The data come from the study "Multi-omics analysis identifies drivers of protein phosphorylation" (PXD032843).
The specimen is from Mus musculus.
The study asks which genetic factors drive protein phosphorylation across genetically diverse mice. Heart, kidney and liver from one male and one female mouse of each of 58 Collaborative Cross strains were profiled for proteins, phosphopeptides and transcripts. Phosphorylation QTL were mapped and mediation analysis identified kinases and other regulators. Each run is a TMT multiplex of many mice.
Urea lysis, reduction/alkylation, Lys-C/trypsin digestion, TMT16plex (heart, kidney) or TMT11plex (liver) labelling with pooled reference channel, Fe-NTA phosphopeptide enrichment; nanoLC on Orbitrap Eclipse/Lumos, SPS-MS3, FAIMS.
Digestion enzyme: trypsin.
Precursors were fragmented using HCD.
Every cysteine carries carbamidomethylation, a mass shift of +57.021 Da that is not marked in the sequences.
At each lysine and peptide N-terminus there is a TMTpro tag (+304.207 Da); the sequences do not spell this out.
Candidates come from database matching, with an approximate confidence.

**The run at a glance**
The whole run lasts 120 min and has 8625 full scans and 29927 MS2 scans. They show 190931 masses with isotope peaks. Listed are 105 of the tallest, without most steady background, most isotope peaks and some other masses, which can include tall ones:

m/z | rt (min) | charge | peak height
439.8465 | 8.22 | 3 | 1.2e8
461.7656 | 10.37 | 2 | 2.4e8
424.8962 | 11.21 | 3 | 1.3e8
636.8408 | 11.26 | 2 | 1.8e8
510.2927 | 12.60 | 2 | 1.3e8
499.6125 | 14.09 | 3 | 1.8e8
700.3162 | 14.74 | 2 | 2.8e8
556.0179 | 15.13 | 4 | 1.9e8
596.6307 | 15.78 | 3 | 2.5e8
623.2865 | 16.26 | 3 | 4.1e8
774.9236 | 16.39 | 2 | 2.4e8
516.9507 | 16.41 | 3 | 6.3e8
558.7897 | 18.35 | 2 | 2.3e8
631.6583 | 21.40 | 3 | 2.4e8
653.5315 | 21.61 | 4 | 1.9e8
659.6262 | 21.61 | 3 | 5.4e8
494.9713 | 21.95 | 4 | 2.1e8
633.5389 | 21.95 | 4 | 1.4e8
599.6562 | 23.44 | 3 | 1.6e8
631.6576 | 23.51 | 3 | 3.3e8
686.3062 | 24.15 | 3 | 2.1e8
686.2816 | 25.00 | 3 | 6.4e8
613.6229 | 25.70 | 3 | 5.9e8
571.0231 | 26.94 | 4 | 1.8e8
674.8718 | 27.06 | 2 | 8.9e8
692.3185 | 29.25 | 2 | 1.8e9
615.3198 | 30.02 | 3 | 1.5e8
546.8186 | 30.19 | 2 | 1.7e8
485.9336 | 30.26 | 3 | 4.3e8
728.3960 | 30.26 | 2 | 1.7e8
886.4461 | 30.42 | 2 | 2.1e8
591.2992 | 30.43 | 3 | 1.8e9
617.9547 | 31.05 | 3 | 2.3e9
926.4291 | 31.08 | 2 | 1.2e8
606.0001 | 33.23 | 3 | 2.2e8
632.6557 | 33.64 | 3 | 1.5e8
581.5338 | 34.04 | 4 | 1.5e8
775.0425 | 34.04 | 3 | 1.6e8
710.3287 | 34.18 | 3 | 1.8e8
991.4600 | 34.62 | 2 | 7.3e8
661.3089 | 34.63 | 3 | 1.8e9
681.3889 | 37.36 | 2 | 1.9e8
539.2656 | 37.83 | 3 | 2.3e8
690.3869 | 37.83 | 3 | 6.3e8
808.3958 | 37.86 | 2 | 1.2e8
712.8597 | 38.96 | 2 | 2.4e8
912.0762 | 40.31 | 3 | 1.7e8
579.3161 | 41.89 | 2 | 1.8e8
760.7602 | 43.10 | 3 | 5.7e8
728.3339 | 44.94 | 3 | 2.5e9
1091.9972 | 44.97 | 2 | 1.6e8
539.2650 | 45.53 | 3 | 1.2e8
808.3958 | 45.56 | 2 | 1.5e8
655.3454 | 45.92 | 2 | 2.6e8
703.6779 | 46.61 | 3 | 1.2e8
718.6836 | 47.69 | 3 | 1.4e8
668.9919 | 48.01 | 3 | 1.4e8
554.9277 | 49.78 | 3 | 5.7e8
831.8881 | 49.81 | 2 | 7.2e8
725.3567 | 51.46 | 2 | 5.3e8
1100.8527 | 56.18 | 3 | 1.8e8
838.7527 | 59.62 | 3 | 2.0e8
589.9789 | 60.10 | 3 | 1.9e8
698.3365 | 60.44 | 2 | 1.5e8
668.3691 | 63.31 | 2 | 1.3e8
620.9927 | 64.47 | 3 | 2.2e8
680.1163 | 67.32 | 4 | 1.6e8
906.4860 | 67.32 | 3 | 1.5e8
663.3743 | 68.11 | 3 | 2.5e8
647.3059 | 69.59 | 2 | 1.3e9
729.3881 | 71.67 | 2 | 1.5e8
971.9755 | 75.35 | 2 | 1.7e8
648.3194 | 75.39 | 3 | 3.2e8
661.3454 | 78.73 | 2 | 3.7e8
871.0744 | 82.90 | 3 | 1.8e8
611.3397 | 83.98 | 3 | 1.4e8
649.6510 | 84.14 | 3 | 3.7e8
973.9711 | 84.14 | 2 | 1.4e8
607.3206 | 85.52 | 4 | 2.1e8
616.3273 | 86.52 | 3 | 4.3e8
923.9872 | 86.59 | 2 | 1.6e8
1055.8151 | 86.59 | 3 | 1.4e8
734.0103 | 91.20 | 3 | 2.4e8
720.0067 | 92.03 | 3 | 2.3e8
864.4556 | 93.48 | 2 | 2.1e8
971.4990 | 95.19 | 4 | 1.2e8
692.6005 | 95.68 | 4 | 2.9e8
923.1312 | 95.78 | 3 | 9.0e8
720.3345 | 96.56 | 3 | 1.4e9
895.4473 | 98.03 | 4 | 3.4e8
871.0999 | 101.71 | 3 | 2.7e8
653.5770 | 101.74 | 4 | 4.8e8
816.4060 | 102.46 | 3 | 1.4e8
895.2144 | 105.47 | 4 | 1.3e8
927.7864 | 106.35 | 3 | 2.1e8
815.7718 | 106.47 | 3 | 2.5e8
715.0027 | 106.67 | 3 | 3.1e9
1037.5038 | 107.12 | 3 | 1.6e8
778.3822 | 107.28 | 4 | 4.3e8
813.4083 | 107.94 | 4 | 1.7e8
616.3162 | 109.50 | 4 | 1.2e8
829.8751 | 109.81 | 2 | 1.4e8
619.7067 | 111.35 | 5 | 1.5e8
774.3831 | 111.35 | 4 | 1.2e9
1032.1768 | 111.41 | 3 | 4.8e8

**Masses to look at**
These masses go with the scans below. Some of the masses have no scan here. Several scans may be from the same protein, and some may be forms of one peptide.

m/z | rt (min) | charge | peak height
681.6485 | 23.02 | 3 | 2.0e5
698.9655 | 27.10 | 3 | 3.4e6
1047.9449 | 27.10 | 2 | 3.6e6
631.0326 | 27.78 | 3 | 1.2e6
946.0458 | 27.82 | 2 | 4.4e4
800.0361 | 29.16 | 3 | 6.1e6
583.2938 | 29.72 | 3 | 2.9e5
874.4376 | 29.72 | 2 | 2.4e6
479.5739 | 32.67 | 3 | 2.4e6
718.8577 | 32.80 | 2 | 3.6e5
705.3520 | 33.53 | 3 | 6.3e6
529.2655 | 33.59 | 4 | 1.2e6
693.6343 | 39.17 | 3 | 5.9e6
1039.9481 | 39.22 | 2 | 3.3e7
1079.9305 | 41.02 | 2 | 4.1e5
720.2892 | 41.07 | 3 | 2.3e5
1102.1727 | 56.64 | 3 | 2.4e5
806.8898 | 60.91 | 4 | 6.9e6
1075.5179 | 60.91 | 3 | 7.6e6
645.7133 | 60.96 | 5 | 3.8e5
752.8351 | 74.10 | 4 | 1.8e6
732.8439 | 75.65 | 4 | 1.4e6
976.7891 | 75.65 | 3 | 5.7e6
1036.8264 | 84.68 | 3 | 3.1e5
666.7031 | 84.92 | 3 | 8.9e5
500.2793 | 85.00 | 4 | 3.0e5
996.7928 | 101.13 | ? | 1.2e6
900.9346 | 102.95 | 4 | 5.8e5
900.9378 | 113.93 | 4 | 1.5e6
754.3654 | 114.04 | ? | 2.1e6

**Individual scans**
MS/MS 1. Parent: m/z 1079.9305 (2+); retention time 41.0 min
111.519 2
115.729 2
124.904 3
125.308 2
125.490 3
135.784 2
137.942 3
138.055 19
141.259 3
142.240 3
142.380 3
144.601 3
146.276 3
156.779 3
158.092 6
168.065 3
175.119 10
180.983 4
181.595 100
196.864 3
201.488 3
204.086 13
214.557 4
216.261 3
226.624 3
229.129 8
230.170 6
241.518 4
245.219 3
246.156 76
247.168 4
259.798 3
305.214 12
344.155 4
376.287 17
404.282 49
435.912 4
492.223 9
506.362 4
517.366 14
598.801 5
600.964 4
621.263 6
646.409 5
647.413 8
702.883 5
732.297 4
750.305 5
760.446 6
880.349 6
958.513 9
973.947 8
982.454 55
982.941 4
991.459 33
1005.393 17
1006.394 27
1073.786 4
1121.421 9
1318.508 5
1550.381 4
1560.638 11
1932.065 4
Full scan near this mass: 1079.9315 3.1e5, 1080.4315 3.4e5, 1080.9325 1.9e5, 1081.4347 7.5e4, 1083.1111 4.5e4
Assigned peaks:
y2	246.156
b1	404.282
y9-H3PO4	1005.393
a1	376.287
b2	517.366
intact tag	305.214
y1	175.119
b6-H3PO4	958.513
y4	492.223
y2-NH3	229.129
y1-NH3	158.092
b4	760.446
y5	621.263
y6	750.305
b3	646.409
y6-H2O	732.297
y3-NH3	344.155
ID: VIENT[+79.9663]DGS[+79.9663]EEEMDAR
Conf.: confident, 99%
Protein: Myosin-11 (Myh11, O08638)

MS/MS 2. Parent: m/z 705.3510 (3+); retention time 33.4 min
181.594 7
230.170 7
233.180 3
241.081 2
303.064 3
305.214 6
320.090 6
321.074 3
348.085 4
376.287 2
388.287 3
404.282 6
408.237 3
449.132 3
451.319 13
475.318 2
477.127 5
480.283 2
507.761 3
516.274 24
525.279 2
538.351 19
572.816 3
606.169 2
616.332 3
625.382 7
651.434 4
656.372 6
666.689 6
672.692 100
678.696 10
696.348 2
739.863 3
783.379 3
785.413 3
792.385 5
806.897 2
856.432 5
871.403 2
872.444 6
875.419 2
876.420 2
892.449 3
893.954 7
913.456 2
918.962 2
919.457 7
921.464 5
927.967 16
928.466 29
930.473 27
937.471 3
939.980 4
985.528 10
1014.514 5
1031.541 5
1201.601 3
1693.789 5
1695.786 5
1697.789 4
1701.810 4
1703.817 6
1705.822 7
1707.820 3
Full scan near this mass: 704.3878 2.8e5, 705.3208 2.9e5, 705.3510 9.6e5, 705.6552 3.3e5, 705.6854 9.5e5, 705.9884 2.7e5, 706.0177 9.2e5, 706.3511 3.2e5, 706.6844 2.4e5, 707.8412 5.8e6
Assigned peaks:
precursor-H3PO4 3+	672.692
b7-H3PO4 2+	516.274
y2	538.351
y1	451.319
y6	985.528
y3	625.382
y5	872.444
intact tag	305.214
b1	404.282
b7-H3PO4	1031.541
y4	785.413
b5-H3PO4 2+	408.237
b12-H3PO4 2+	783.379
b8-H3PO4 2+	572.816
b9-H3PO4 2+	616.332
y8	1201.601
b11-H3PO4 2+	739.863
b10-H3PO4 2+	696.348
b2	475.318
a1	376.287
y12-H3PO4 2+	806.897
ID: VAS[+79.9663]RDTDLSCSSK
Conf.: confident, 99%
Protein: EH domain-binding protein 1-like protein 1 (Ehbp1l1, Q99MS7)

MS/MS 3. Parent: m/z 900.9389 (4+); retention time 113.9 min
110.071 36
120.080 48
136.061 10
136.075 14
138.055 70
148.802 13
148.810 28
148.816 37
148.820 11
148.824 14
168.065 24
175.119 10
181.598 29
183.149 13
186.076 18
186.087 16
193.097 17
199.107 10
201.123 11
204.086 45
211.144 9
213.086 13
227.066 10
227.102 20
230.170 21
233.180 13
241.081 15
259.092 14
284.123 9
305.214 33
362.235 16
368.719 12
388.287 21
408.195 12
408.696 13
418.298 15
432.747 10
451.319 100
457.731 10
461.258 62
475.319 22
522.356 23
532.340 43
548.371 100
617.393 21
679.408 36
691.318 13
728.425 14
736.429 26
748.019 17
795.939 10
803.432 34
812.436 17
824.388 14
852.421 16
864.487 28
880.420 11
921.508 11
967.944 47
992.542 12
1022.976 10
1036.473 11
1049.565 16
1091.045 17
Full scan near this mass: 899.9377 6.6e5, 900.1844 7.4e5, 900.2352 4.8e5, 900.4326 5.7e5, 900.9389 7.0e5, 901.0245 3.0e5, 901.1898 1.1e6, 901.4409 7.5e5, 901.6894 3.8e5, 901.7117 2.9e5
Assigned peaks: none made
ID: no peptide assigned

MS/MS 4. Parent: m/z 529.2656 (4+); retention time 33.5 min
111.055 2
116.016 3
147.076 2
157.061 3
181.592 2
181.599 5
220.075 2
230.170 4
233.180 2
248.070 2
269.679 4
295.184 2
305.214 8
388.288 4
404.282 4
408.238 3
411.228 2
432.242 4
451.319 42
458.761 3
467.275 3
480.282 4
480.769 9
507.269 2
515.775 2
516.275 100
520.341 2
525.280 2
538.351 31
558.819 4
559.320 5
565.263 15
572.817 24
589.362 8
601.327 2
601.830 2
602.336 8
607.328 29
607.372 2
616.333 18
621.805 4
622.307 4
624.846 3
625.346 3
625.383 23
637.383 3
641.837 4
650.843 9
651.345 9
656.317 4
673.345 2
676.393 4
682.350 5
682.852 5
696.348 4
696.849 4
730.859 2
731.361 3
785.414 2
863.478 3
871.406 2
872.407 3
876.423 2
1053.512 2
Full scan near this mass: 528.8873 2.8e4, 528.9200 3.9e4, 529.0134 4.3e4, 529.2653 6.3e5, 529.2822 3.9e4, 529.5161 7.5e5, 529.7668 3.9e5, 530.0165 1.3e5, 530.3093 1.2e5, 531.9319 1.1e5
Same neutral mass as scan 2, at another charge and at about the same time. Shared peaks include scan 2's b1, y1, y2, y3 and y4.
Assigned peaks:
b7-H3PO4 2+	516.275
y1	451.319
y2	538.351
b8-H3PO4 2+	572.817
y3	625.383
b9-H3PO4 2+	616.333
b7 2+	565.263
intact tag	305.214
b1	404.282
b10-H3PO4 2+ iso1	696.849
y2 2+	269.679
b8 2+ iso1	622.307
b9-H2O 2+	656.317
b10-H3PO4 2+	696.348
b8 2+	621.805
b6-H3PO4 2+	458.761
b5-H3PO4 2+	408.238
y2-H2O	520.341
y3-H2O	607.372
internal SC	248.070
y4	785.414
internal SC-CO	220.075
ID: VAS[+79.9663]RDTDLSCSSK
Conf.: fairly confident, 85%
Also possible: VASRDT[+79.9663]DLSCSSK [doubtful, 10%]
These differ only in where the modification sits.
Protein: EH domain-binding protein 1-like protein 1 (Ehbp1l1, Q99MS7)

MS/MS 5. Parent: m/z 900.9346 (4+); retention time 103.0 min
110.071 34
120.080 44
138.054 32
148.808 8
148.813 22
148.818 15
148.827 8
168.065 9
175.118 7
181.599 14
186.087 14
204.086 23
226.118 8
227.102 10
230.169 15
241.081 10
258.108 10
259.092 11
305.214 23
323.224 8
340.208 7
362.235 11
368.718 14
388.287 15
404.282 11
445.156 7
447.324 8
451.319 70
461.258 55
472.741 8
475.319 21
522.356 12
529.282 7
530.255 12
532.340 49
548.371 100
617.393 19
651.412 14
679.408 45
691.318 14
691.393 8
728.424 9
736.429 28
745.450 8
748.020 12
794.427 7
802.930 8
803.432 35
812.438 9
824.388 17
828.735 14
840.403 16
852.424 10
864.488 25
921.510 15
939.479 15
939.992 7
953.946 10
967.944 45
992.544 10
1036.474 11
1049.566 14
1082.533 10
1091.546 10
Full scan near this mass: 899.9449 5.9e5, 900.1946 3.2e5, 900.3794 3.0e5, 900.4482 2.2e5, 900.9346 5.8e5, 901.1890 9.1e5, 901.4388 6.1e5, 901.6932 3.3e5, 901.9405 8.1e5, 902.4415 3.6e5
Assigned peaks: none made
ID: unknown

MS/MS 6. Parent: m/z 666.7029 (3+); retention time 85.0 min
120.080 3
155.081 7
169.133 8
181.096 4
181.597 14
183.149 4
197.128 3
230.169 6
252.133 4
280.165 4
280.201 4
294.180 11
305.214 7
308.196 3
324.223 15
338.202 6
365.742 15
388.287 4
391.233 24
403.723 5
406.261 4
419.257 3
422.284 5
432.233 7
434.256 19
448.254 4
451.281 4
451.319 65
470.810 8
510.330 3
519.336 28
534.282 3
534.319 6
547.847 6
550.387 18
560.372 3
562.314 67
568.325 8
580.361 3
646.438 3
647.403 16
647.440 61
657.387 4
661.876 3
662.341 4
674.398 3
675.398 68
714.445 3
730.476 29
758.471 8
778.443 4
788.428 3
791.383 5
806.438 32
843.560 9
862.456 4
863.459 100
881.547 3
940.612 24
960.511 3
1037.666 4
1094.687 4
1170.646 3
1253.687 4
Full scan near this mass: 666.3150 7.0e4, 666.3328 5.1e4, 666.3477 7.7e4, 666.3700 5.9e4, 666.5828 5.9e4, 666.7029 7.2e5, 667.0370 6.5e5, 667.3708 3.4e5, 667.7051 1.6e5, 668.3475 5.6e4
Assigned peaks:
b5	863.459
b3	675.398
b2	562.314
y1	451.319
y3	647.440
b4	806.438
y4-H3PO4	730.476
y7-H3PO4 2+	519.336
y6-H3PO4	940.612
b1	434.256
y2	550.387
a3	647.403
y4-H3PO4 2+	365.742
y3 2+	324.223
y5-H3PO4	843.560
internal PV-CO	169.133
y6-H3PO4 2+	470.810
y7 2+	568.325
internal GP	155.081
intact tag	305.214
y8-H3PO4 2+	547.847
a2	534.319
y5-H3PO4 2+	422.284
b3-H2O	657.387
internal GPP	252.133
b9-H3PO4	1253.687
a4	778.443
y8-H3PO4	1094.687
y7-H3PO4	1037.666
a1	406.261
internal PPI	308.196
b6	960.511
internal PV	197.128
b8	1170.646
b4-H2O	788.428
ID: EQIMGPPIT[+79.9663]PVK
Conf.: confident, 99%
Protein: Deoxynucleoside triphosphate triphosphohydrolase SAMHD1 (Samhd1, Q60710)

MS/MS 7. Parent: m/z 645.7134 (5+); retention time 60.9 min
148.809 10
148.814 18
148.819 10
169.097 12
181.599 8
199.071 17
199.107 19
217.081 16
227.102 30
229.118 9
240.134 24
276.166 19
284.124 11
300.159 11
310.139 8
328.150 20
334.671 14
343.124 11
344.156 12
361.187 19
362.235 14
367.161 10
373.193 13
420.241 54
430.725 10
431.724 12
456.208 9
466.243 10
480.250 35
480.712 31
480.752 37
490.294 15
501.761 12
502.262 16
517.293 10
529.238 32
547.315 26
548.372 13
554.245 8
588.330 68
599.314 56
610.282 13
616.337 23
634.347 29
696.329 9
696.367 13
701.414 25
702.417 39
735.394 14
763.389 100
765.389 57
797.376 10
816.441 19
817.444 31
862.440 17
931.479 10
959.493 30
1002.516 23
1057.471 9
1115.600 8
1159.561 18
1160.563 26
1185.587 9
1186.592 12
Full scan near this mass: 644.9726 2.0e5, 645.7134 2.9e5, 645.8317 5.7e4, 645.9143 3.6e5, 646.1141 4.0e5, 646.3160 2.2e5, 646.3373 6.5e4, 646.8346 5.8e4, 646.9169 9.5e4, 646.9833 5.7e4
Assigned peaks:
b5	763.389
y7-H3PO4	765.389
y5	599.314
y9-H3PO4 2+ iso1	480.752
y9-H3PO4 2+	480.250
y9 2+	529.238
y8 2+	480.712
internal EP	227.102
y9-H3PO4	959.493
b4	634.347
b3	547.315
internal PAA	240.134
b4-H2O	616.337
b8	1002.516
internal PET	328.150
internal TP	199.107
y2	276.166
y8-H3PO4	862.440
internal SE-H2O	199.071
internal SE	217.081
y4	502.262
b2	490.294
b1	362.235
a5	735.394
y6-H3PO4 2+	334.671
y8-H3PO4 2+	431.724
internal PA	169.097
internal TGGQ	344.156
y11-H3PO4 iso1	1186.592
y5 2+	300.159
internal GPE	284.124
b7	931.479
y11-H3PO4	1185.587
y9	1057.471
internal PETPE	554.245
internal PET-H2O	310.139
b9	1115.600
ID: GQGSEPAAITGGQVGPETPEPPPS[+79.9663]PPETR
Conf.: confident, 99%
Protein: EH domain-binding protein 1-like protein 1 (Ehbp1l1, Q99MS7)

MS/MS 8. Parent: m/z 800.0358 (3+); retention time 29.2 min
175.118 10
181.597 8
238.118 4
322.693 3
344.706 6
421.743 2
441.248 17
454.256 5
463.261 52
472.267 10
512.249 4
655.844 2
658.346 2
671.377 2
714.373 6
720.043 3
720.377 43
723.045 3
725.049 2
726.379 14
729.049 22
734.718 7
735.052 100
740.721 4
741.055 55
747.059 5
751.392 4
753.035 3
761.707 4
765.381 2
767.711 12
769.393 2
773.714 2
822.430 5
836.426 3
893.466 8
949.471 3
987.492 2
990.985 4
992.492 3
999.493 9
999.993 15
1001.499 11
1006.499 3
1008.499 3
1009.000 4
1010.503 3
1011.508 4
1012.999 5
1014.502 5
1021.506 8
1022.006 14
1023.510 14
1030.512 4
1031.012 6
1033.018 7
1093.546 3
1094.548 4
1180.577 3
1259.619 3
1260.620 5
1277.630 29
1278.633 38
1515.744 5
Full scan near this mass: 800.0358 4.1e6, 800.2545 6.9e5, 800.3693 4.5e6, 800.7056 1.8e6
Assigned peaks:
y13 iso1	1278.633
y13	1277.630
y1	175.118
y9	893.466
b4-H3PO4 2+	344.706
y8	822.430
y11 iso1	1094.548
b7-H3PO4 2+	512.249
y7	751.392
y13-H2O	1259.619
y11	1093.546
y12	1180.577
b6-H3PO4 2+	421.743
ID: GTS[+79.9663]RPGT[+79.9663]PSAEAASTSSTLR
Conf.: leaning, 65%
Also possible: GT[+79.9663]SRPGT[+79.9663]PSAEAASTSSTLR [doubtful, 30%]
These differ only in where the modification sits.
Protein: General transcription factor IIF subunit 1 (Gtf2f1, Q3THK3)

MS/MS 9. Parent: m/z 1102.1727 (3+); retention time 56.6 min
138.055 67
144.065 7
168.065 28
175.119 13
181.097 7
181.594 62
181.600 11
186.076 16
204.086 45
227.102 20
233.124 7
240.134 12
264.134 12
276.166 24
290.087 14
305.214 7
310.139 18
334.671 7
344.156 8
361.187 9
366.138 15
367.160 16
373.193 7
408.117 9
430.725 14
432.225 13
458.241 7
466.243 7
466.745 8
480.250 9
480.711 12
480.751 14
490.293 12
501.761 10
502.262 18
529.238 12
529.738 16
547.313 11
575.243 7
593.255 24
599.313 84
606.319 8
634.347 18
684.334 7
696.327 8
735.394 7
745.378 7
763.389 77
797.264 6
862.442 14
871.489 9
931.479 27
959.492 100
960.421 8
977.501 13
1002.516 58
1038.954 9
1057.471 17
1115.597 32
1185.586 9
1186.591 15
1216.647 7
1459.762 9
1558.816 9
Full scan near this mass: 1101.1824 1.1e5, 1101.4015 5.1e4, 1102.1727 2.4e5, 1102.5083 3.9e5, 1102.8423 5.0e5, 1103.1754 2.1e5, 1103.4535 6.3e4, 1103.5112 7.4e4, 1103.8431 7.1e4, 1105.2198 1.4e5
Compared with scan 7, the neutral mass is about 79.97 Da heavier. The peaks in common include scan 7's b8, b9, y2, y4, y5, y8 2+, y9 and y9 2+.
Assigned peaks:
y9-H3PO4	959.492
y5	599.313
b5	763.389
b8	1002.516
b9	1115.597
b7	931.479
y2	276.166
internal EP	227.102
b4	634.347
y4	502.262
y9	1057.471
y9 2+ iso1	529.738
y8-H3PO4	862.442
y1	175.119
y8 2+	480.711
b2	490.293
y9 2+	529.238
internal PAA	240.134
b3	547.313
internal PET[+79.9663]	408.117
y9-H3PO4 2+	480.250
y11-H3PO4	1185.586
y8	960.421
internal TGGQ	344.156
a5	735.394
b10	1216.647
b5-H2O	745.378
y6-H3PO4 2+	334.671
intact tag	305.214
ID: GQGSEPAAITGGQVGPET[+79.9663]PEPPPS[+79.9663]PPETR
Conf.: confident, 98%
Protein: EH domain-binding protein 1-like protein 1 (Ehbp1l1, Q99MS7)

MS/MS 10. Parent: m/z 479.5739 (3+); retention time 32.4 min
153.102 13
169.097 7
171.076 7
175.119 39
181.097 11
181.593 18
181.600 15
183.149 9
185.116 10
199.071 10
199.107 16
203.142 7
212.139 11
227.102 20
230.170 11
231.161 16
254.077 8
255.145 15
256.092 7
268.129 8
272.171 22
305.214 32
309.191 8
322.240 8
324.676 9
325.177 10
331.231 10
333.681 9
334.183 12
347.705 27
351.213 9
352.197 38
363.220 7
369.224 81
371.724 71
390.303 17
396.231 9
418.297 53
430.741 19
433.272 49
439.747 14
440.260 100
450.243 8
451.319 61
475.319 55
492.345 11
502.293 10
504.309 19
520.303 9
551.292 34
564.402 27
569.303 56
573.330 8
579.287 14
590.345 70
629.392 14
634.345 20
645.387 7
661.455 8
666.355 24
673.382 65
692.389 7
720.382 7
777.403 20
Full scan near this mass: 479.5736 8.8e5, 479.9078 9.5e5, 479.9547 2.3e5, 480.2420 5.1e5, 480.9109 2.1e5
Assigned peaks:
y4	440.260
y3	369.224
b3	590.345
b4-H3PO4	673.382
y5	569.303
b2	475.319
b1	418.297
y1	175.119
y3-NH3	352.197
y5-H2O	551.292
intact tag	305.214
y6	666.355
y2	272.171
internal PE	227.102
a1	390.303
internal PE-CO	199.107
y2-NH3	255.145
y3 2+	185.116
y6 2+	333.681
y6-H2O 2+	324.676
y3-H2O	351.213
internal AP	169.097
ID: LGDT[+79.9663]PEAPPR
Conf.: confident, 99%
Protein: EH domain-binding protein 1-like protein 1 (Ehbp1l1, Q99MS7)

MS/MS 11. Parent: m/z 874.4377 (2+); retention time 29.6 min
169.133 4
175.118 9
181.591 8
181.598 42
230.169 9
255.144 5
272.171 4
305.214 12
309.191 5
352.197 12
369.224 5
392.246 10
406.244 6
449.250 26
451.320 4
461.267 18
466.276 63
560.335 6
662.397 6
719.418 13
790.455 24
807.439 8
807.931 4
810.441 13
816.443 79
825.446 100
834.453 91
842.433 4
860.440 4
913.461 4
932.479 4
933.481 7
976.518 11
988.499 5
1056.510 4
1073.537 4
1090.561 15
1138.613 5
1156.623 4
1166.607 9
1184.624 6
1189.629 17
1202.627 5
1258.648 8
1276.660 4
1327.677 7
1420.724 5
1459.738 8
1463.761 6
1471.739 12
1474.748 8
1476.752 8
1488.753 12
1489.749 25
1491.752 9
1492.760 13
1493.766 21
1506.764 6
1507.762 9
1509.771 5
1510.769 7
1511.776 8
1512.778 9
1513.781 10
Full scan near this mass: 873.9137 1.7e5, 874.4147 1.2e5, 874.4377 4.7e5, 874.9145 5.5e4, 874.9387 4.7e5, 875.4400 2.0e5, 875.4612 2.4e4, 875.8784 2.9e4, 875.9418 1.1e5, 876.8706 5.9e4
Assigned peaks:
precursor-H3PO4 2+	825.446
y4	466.276
y4-NH3	449.250
y8	790.455
b2-H3PO4	461.267
y12	1189.629
y11	1090.561
y7	719.418
intact tag	305.214
y3-NH3	352.197
y10	976.518
b1	392.246
y1	175.118
y13-H3PO4	1258.648
y6	662.397
b3-H3PO4	560.335
b10-H3PO4	1184.624
y3	369.224
b8-H3PO4	988.499
y2-NH3	255.144
y11-NH3	1073.537
y2	272.171
b6-H3PO4	860.440
ID: SS[+79.9663]VNGEAGPVPPPR
Conf.: fairly confident, 90%
Also possible: S[+79.9663]SVNGEAGPVPPPR [doubtful, 5%]
These differ only in where the modification sits.
Protein: EH domain-binding protein 1-like protein 1 (Ehbp1l1, Q99MS7)

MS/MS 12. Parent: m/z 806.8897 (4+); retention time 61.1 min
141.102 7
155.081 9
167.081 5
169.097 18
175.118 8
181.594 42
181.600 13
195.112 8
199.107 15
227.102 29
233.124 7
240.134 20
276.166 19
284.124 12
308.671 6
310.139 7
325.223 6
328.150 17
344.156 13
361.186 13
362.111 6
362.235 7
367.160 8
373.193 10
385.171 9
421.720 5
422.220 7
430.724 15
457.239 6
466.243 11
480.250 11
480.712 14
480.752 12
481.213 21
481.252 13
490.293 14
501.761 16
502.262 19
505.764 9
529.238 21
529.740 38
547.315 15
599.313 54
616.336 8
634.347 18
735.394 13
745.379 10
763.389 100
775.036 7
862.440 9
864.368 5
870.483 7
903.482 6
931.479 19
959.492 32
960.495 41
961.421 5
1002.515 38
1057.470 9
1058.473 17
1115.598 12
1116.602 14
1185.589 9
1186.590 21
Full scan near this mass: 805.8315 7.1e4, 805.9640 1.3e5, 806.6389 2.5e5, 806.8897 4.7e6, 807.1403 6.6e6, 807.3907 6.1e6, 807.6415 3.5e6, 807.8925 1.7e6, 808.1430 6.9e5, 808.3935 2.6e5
The same neutral mass as scan 7, at another charge and at about the same time. Shared peaks include that scan's b8, b9, y2, y4, y5, y8 2+, y9 and y9 2+.
Assigned peaks:
b5	763.389
y5	599.313
b8	1002.515
y9-H3PO4	959.492
internal EP	227.102
y9 2+	529.238
internal PAA	240.134
b7	931.479
y2	276.166
y4	502.262
internal PA	169.097
b4	634.347
internal PET	328.150
internal TP	199.107
b3	547.315
b2	490.293
b9 iso1	1116.602
y8 2+	480.712
y9-H3PO4 2+ iso2	481.252
internal TGGQ	344.156
a5	735.394
y9-H3PO4 2+ iso1	480.752
internal GPE	284.124
b9	1115.598
y9-H3PO4 2+	480.250
b5-H2O	745.379
y11-H3PO4	1185.589
internal SEPA	385.171
y9	1057.470
y8-H3PO4	862.440
internal GP	155.081
b4-H2O	616.336
internal PP	195.112
y1	175.118
internal PA-CO	141.102
b1	362.235
internal PET-H2O	310.139
internal PPS[+79.9663]	362.111
a7	903.482
ID: GQGSEPAAITGGQVGPETPEPPPS[+79.9663]PPETR
Conf.: confident, 99%
Protein: EH domain-binding protein 1-like protein 1 (Ehbp1l1, Q99MS7)

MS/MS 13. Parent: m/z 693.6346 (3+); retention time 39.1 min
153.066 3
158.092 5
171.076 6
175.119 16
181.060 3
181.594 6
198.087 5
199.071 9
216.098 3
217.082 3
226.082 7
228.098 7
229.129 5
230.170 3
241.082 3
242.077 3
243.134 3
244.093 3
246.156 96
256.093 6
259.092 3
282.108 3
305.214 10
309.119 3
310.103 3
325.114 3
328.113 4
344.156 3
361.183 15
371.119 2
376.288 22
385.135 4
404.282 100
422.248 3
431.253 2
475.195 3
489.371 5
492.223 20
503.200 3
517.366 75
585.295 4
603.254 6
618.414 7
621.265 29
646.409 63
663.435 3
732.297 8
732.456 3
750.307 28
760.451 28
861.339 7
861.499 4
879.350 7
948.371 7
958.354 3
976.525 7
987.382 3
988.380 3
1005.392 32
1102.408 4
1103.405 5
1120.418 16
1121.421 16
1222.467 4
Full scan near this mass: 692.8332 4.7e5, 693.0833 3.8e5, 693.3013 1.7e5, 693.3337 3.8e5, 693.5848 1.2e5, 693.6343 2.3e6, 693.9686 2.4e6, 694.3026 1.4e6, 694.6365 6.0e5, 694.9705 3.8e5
Compared with scan 1, the neutral mass is about 79.96 Da lighter. Shared peaks include that scan's b2, b3, b4, y1, y2, y4, y5 and y6.
Assigned peaks:
b1	404.282
y2	246.156
b2	517.366
b3	646.409
y9-H3PO4	1005.392
y5	621.265
b4	760.451
y6	750.307
a1	376.288
y4	492.223
y10-H3PO4 iso1	1121.421
y10-H3PO4	1120.418
y1	175.119
y3	361.183
intact tag	305.214
internal TD-H2O	199.071
y6-H2O	732.297
a3	618.414
b6	976.525
y7	879.350
internal EN-H2O	226.082
y7-H2O	861.339
y8-H3PO4	948.371
y5-H2O	603.254
y2-NH3	229.129
a2	489.371
internal NT-H2O	198.087
y1-NH3	158.092
b5	861.499
a4	732.456
internal EE	259.092
internal EE-H2O	241.082
y9-H3PO4 2+	503.200
internal NT	216.098
y3-NH3	344.156
internal EN	244.093
y4-NH3	475.195
internal IE	243.134
internal TD	217.082
ID: VIENTDGS[+79.9663]EEEMDAR
Conf.: confident, 99%
Protein: Myosin-11 (Myh11, O08638)

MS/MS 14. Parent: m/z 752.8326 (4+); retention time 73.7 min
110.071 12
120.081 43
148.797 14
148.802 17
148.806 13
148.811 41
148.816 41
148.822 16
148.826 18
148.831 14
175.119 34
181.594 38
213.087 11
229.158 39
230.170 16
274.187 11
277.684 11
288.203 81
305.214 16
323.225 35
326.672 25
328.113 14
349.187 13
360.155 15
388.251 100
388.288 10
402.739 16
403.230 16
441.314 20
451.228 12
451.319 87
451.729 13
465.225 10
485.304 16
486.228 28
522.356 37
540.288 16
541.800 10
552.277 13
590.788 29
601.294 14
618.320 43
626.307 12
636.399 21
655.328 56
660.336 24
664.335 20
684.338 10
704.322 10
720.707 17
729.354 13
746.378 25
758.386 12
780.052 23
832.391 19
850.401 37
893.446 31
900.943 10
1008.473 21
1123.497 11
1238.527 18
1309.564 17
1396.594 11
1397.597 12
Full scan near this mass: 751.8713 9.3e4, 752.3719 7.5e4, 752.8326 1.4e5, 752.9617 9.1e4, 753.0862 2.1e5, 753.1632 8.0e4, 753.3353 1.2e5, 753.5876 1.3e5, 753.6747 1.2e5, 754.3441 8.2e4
Assigned peaks:
y2	288.203
y5	618.320
imm F	120.081
b5-H3PO4	850.401
y1	175.119
y7	893.446
b1	486.228
y6	746.378
y8	1008.473
y10	1238.527
y11	1309.564
b2-H3PO4	485.304
intact tag	305.214
y3	403.230
y5-NH3	601.294
internal PPATAN	552.277
y6-NH3	729.354
y12 iso1	1397.597
y9	1123.497
y12	1396.594
ID: T[+79.9663]PPST[+79.9663]PPATANLSADDDFQNTDLR
Conf.: leaning, 65%
Also possible: T[+79.9663]PPS[+79.9663]TPPATANLSADDDFQNTDLR [doubtful, 35%]
These differ only in where the modification sits.
Protein: Deoxynucleoside triphosphate triphosphohydrolase SAMHD1 (Samhd1, Q60710)

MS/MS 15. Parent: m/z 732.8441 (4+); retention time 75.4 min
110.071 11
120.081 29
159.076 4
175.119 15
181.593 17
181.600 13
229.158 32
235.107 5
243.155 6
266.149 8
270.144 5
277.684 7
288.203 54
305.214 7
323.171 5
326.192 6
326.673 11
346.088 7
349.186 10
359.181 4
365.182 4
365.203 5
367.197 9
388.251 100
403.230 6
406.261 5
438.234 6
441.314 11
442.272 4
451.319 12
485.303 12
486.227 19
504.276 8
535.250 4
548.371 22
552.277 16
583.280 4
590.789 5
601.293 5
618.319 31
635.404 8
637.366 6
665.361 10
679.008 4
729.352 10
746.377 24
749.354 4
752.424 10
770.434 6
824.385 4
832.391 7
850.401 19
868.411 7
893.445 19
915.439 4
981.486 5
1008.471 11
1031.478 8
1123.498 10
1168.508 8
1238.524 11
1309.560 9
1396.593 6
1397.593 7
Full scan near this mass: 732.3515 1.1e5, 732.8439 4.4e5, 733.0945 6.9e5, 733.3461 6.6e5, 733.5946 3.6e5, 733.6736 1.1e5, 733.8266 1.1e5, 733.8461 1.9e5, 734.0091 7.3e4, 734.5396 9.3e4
Assigned peaks:
y2	288.203
y5	618.319
imm F	120.081
y6	746.377
b1	486.227
y7	893.445
b5-H2O	850.401
internal PPATAN	552.277
y1	175.119
b2-H3PO4	485.303
y8	1008.471
y10	1238.524
y9	1123.498
y6-NH3	729.352
internal TPPA	367.197
y11	1309.560
internal PPA	266.149
y4	504.276
intact tag	305.214
b5	868.411
internal DDD	346.088
y12 iso1	1397.593
y12	1396.593
internal PPATA	438.234
y3	403.230
b5-H3PO4	770.434
y5-NH3	601.293
internal PAT	270.144
b2	583.280
internal SA	159.076
b4-H2O	749.354
y6-NH3 2+	365.182
ID: T[+79.9663]PPSTPPATANLSADDDFQNTDLR
Conf.: confident, 99%
Protein: Deoxynucleoside triphosphate triphosphohydrolase SAMHD1 (Samhd1, Q60710)

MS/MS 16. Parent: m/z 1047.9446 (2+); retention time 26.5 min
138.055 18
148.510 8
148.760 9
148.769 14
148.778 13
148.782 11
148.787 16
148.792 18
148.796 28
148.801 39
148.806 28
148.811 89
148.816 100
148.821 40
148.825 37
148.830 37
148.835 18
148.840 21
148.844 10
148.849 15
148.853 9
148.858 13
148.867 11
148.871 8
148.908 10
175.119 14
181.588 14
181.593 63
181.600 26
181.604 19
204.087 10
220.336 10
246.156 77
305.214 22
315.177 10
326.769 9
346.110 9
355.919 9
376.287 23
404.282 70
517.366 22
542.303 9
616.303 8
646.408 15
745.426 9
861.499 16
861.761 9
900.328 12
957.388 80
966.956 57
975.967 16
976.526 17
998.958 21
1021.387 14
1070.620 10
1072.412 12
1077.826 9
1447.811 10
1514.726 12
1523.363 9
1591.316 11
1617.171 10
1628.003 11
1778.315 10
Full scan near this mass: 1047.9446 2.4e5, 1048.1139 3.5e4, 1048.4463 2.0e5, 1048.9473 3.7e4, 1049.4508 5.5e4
Relative to scan 13, the neutral mass is about 15.99 Da heavier. Shared peaks include scan 13's b1, b2, b3, b5, b6, y1 and y2.
Assigned peaks:
y2	246.156
b1	404.282
a1	376.287
intact tag	305.214
b2	517.366
precursor-H3PO4 2+	998.958
b6	976.526
b5	861.499
b3	646.408
y9-H3PO4	1021.387
y1	175.119
ID: VIENTDGS[+79.9663]EEEM[+15.9949]DAR
Conf.: confident, 99%
Protein: Myosin-11 (Myh11, O08638)

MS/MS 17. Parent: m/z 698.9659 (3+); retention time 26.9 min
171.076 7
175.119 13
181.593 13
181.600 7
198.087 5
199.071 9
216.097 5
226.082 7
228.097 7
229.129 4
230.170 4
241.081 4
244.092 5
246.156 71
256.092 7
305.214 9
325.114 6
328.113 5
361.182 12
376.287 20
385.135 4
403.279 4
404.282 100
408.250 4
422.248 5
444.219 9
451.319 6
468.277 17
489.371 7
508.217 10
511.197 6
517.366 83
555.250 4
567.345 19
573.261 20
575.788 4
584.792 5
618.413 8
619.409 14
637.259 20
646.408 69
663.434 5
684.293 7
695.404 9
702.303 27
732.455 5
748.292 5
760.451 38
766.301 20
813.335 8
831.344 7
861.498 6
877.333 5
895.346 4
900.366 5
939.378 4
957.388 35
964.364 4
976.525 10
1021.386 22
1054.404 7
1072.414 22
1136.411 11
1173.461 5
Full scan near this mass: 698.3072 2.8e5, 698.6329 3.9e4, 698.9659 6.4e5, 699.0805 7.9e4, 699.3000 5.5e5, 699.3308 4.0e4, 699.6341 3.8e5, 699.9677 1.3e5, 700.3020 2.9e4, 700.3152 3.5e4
The same neutral mass as scan 16, at another charge and at about the same time. Shared peaks include that scan's b1, b2, b3, b5, b6, y1 and y2.
Assigned peaks:
b1	404.282
b2	517.366
y2	246.156
b3	646.408
b4	760.451
y6-CH4SO	702.303
y9-H3PO4	1021.386
y5	637.259
y6	766.301
a1	376.287
y5-CH4SO	573.261
y1	175.119
y3	361.182
y10-H3PO4	1136.411
y4	508.217
b6	976.525
intact tag	305.214
y4-CH4SO	444.219
a3	618.413
internal EN-H2O	226.082
y7-CH4SO	831.344
a2	489.371
y9-H3PO4 2+	511.197
b5	861.498
y6-H2O	748.292
internal EN	244.092
a4	732.455
internal NT-H2O	198.087
y7-H2O	877.333
internal NT	216.097
y8-H3PO4	964.364
y2-NH3	229.129
y7	895.346
ID: VIENTDGS[+79.9663]EEEM[+15.9949]DAR
Conf.: confident, 99%
Protein: Myosin-11 (Myh11, O08638)

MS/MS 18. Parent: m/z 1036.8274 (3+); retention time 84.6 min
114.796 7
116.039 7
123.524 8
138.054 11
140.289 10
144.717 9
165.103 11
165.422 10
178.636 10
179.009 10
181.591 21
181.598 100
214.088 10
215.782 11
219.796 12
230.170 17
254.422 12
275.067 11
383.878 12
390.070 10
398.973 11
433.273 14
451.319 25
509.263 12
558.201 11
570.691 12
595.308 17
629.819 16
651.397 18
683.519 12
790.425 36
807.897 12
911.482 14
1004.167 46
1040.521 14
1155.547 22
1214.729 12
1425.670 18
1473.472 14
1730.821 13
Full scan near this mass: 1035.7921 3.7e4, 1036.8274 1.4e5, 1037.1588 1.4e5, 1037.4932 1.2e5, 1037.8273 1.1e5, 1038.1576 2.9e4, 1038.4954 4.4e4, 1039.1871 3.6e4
Assigned peaks:
precursor-H3PO4 3+	1004.167
b4	790.425
y1	451.319
y7	1155.547
y3	651.397
b7 2+	595.308
b8-H3PO4 2+	629.819
y5	911.482
y6	1040.521
b1	433.273
b11-H3PO4 2+	807.897
ID: QLEDERNS[+79.9663]LQDQLDEEMEAK
Conf.: confident, 99%
Protein: Myosin-11 (Myh11, O08638)

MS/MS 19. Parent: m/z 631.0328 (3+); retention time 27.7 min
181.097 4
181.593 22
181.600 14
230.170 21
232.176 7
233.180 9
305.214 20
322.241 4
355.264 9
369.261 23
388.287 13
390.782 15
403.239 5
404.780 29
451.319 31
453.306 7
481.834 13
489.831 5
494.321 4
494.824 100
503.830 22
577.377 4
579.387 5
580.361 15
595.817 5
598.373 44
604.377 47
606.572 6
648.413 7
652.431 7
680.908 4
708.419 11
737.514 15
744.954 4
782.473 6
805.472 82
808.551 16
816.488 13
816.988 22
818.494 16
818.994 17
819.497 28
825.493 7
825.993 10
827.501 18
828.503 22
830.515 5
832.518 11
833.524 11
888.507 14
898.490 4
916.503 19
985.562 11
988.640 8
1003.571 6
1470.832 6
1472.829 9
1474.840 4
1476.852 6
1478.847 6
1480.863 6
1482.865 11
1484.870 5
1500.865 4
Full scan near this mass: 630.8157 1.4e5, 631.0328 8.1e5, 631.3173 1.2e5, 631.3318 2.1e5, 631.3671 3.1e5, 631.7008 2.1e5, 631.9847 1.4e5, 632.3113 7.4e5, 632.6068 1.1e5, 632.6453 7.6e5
Assigned peaks:
b4-H3PO4 2+	494.824
y4	805.472
precursor-H3PO4 3+	598.373
y1	451.319
b2 2+	404.780
b1 2+	369.261
intact tag	305.214
b2	808.551
b1	737.514
y2	580.361
y5-H3PO4	888.507
y3	708.419
y6-H3PO4	985.562
b4-H3PO4	988.640
b3 2+	453.306
y4 2+	403.239
ID: KAPT[+79.9663]PQEK
Conf.: confident, 99%
Protein: General transcription factor IIF subunit 1 (Gtf2f1, Q3THK3)

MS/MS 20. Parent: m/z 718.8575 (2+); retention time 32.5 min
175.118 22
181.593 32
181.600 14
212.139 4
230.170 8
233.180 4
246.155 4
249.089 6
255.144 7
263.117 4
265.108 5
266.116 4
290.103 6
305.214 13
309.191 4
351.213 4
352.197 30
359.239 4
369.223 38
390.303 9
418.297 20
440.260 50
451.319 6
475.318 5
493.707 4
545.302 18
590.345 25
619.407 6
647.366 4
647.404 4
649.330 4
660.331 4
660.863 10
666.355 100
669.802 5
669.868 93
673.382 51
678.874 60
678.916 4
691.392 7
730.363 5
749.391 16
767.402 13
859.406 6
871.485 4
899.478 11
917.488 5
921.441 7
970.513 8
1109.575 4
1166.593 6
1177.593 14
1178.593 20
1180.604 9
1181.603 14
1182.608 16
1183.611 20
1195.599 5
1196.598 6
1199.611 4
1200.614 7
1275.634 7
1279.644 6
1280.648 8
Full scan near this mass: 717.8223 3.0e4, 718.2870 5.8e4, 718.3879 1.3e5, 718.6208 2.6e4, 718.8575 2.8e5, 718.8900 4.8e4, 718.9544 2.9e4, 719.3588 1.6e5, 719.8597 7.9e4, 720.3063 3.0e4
The same neutral mass as scan 10, at another charge and at about the same time. Recurring here: scan 10's b1, b2, b3, y1, y3, y4 and y6.
Assigned peaks:
y6	666.355
precursor-H3PO4 2+	669.868
b4-H3PO4	673.382
y4	440.260
y3	369.223
y3-NH3	352.197
b3	590.345
y1	175.118
b1	418.297
y7-H3PO4	749.391
intact tag	305.214
b6-H3PO4	899.478
a1	390.303
b7-H3PO4	970.513
y2-NH3	255.144
y9-H3PO4	921.441
b2	475.318
y3-H2O	351.213
y6-NH3	649.330
ID: LGDT[+79.9663]PEAPPR
Conf.: confident, 99%
Protein: EH domain-binding protein 1-like protein 1 (Ehbp1l1, Q99MS7)

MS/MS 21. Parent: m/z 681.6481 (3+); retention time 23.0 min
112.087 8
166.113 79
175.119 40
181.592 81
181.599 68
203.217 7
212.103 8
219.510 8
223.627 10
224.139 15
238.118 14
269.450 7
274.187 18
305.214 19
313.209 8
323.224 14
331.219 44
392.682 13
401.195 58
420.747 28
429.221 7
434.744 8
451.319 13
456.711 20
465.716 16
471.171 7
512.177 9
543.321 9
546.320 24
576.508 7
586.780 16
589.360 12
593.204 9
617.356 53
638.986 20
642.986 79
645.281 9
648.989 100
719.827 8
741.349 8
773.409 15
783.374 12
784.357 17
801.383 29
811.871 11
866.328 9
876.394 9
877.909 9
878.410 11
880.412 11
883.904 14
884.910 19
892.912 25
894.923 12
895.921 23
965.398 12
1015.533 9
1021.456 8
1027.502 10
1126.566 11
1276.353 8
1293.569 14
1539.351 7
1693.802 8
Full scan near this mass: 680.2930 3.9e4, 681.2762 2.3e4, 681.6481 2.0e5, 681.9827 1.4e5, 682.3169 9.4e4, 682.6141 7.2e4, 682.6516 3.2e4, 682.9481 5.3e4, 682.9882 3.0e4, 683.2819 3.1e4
Assigned peaks:
precursor-H3PO4 3+	648.989
y2 2+	166.113
y6 2+	401.195
b4	617.356
y2	331.219
y1	175.119
y6	801.383
b3	546.320
y7-H2O 2+	456.711
intact tag	305.214
y6-NH3	784.357
y7 2+	465.716
y9 2+	586.780
b6-H3PO4	773.409
y6-NH3 2+	392.682
a4	589.360
y6-H2O	783.374
y3 2+	223.627
b8-H3PO4	1015.533
y2-H2O	313.209
imm R-NH3	112.087
internal PEED	471.171
y3-NH3	429.221
ID: PSGASS[+79.9663]LEEPEEDRR
Conf.: leaning, 75%
Also possible: PSGAS[+79.9663]SLEEPEEDRR [doubtful, 20%]
These differ only in where the modification sits.
Protein: EH domain-binding protein 1-like protein 1 (Ehbp1l1, Q99MS7)

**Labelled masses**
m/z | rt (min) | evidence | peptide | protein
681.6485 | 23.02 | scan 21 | PSGASS[+79.9663]LEEPEEDRR (site uncertain) | Ehbp1l1
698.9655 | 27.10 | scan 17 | VIENTDGS[+79.9663]EEEM[+15.9949]DAR | Myh11
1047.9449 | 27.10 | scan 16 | VIENTDGS[+79.9663]EEEM[+15.9949]DAR | Myh11
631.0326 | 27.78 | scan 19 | KAPT[+79.9663]PQEK | Gtf2f1
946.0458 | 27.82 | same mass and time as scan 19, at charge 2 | KAPT[+79.9663]PQEK | Gtf2f1
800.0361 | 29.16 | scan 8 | GTS[+79.9663]RPGT[+79.9663]PSAEAASTSSTLR (site uncertain) | Gtf2f1
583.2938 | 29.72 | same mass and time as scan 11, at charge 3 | SS[+79.9663]VNGEAGPVPPPR (site uncertain) | Ehbp1l1
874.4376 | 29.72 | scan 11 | SS[+79.9663]VNGEAGPVPPPR (site uncertain) | Ehbp1l1
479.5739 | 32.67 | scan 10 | LGDT[+79.9663]PEAPPR | Ehbp1l1
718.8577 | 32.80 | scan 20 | LGDT[+79.9663]PEAPPR | Ehbp1l1
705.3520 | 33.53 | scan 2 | VAS[+79.9663]RDTDLSCSSK | Ehbp1l1
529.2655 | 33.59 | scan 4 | VAS[+79.9663]RDTDLSCSSK (site uncertain) | Ehbp1l1
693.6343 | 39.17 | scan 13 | VIENTDGS[+79.9663]EEEMDAR | Myh11
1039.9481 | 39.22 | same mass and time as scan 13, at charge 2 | VIENTDGS[+79.9663]EEEMDAR | Myh11
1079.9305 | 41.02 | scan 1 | VIENT[+79.9663]DGS[+79.9663]EEEMDAR | Myh11
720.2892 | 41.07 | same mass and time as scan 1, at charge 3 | VIENT[+79.9663]DGS[+79.9663]EEEMDAR | Myh11
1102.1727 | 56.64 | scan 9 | GQGSEPAAITGGQVGPET[+79.9663]PEPPPS[+79.9663]PPETR | Ehbp1l1
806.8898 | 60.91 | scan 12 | GQGSEPAAITGGQVGPETPEPPPS[+79.9663]PPETR | Ehbp1l1
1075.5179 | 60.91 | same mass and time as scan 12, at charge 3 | GQGSEPAAITGGQVGPETPEPPPS[+79.9663]PPETR | Ehbp1l1
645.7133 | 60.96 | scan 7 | GQGSEPAAITGGQVGPETPEPPPS[+79.9663]PPETR | Ehbp1l1
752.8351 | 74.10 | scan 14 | T[+79.9663]PPST[+79.9663]PPATANLSADDDFQNTDLR (site uncertain) | Samhd1
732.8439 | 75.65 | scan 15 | T[+79.9663]PPSTPPATANLSADDDFQNTDLR | Samhd1
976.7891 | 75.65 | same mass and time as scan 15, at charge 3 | T[+79.9663]PPSTPPATANLSADDDFQNTDLR | Samhd1
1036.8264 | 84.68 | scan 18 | QLEDERNS[+79.9663]LQDQLDEEMEAK | Myh11
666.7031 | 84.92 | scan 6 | EQIMGPPIT[+79.9663]PVK | Samhd1
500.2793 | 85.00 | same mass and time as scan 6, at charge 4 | EQIMGPPIT[+79.9663]PVK | Samhd1
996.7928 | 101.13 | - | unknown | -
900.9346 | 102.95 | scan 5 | unknown | -
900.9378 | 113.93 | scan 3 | unknown | -
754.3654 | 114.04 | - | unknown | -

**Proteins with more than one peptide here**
- Scans 1, 13, 16, 17 and 18: 2 peptides of Myosin-11 (Myh11, O08638). These scans cover residues 1340-1359 and 1947-1961 of its 1972 residues.
- Scans 2, 4, 7, 9, 10, 11, 12, 20 and 21: 5 peptides of EH domain-binding protein 1-like protein 1 (Ehbp1l1, Q99MS7). These scans cover residues 261-289, 445-454, 1186-1200, 1381-1393 and 1443-1456 of its 1716 residues.
- Scans 6, 14 and 15: 2 peptides of Deoxynucleoside triphosphate triphosphohydrolase SAMHD1 (Samhd1, Q60710). These scans cover residues 52-75 and 302-313 of its 658 residues.
- Scans 8 and 19: 2 peptides of General transcription factor IIF subunit 1 (Gtf2f1, Q3THK3). These scans cover residues 328-335 and 383-402 of its 508 residues.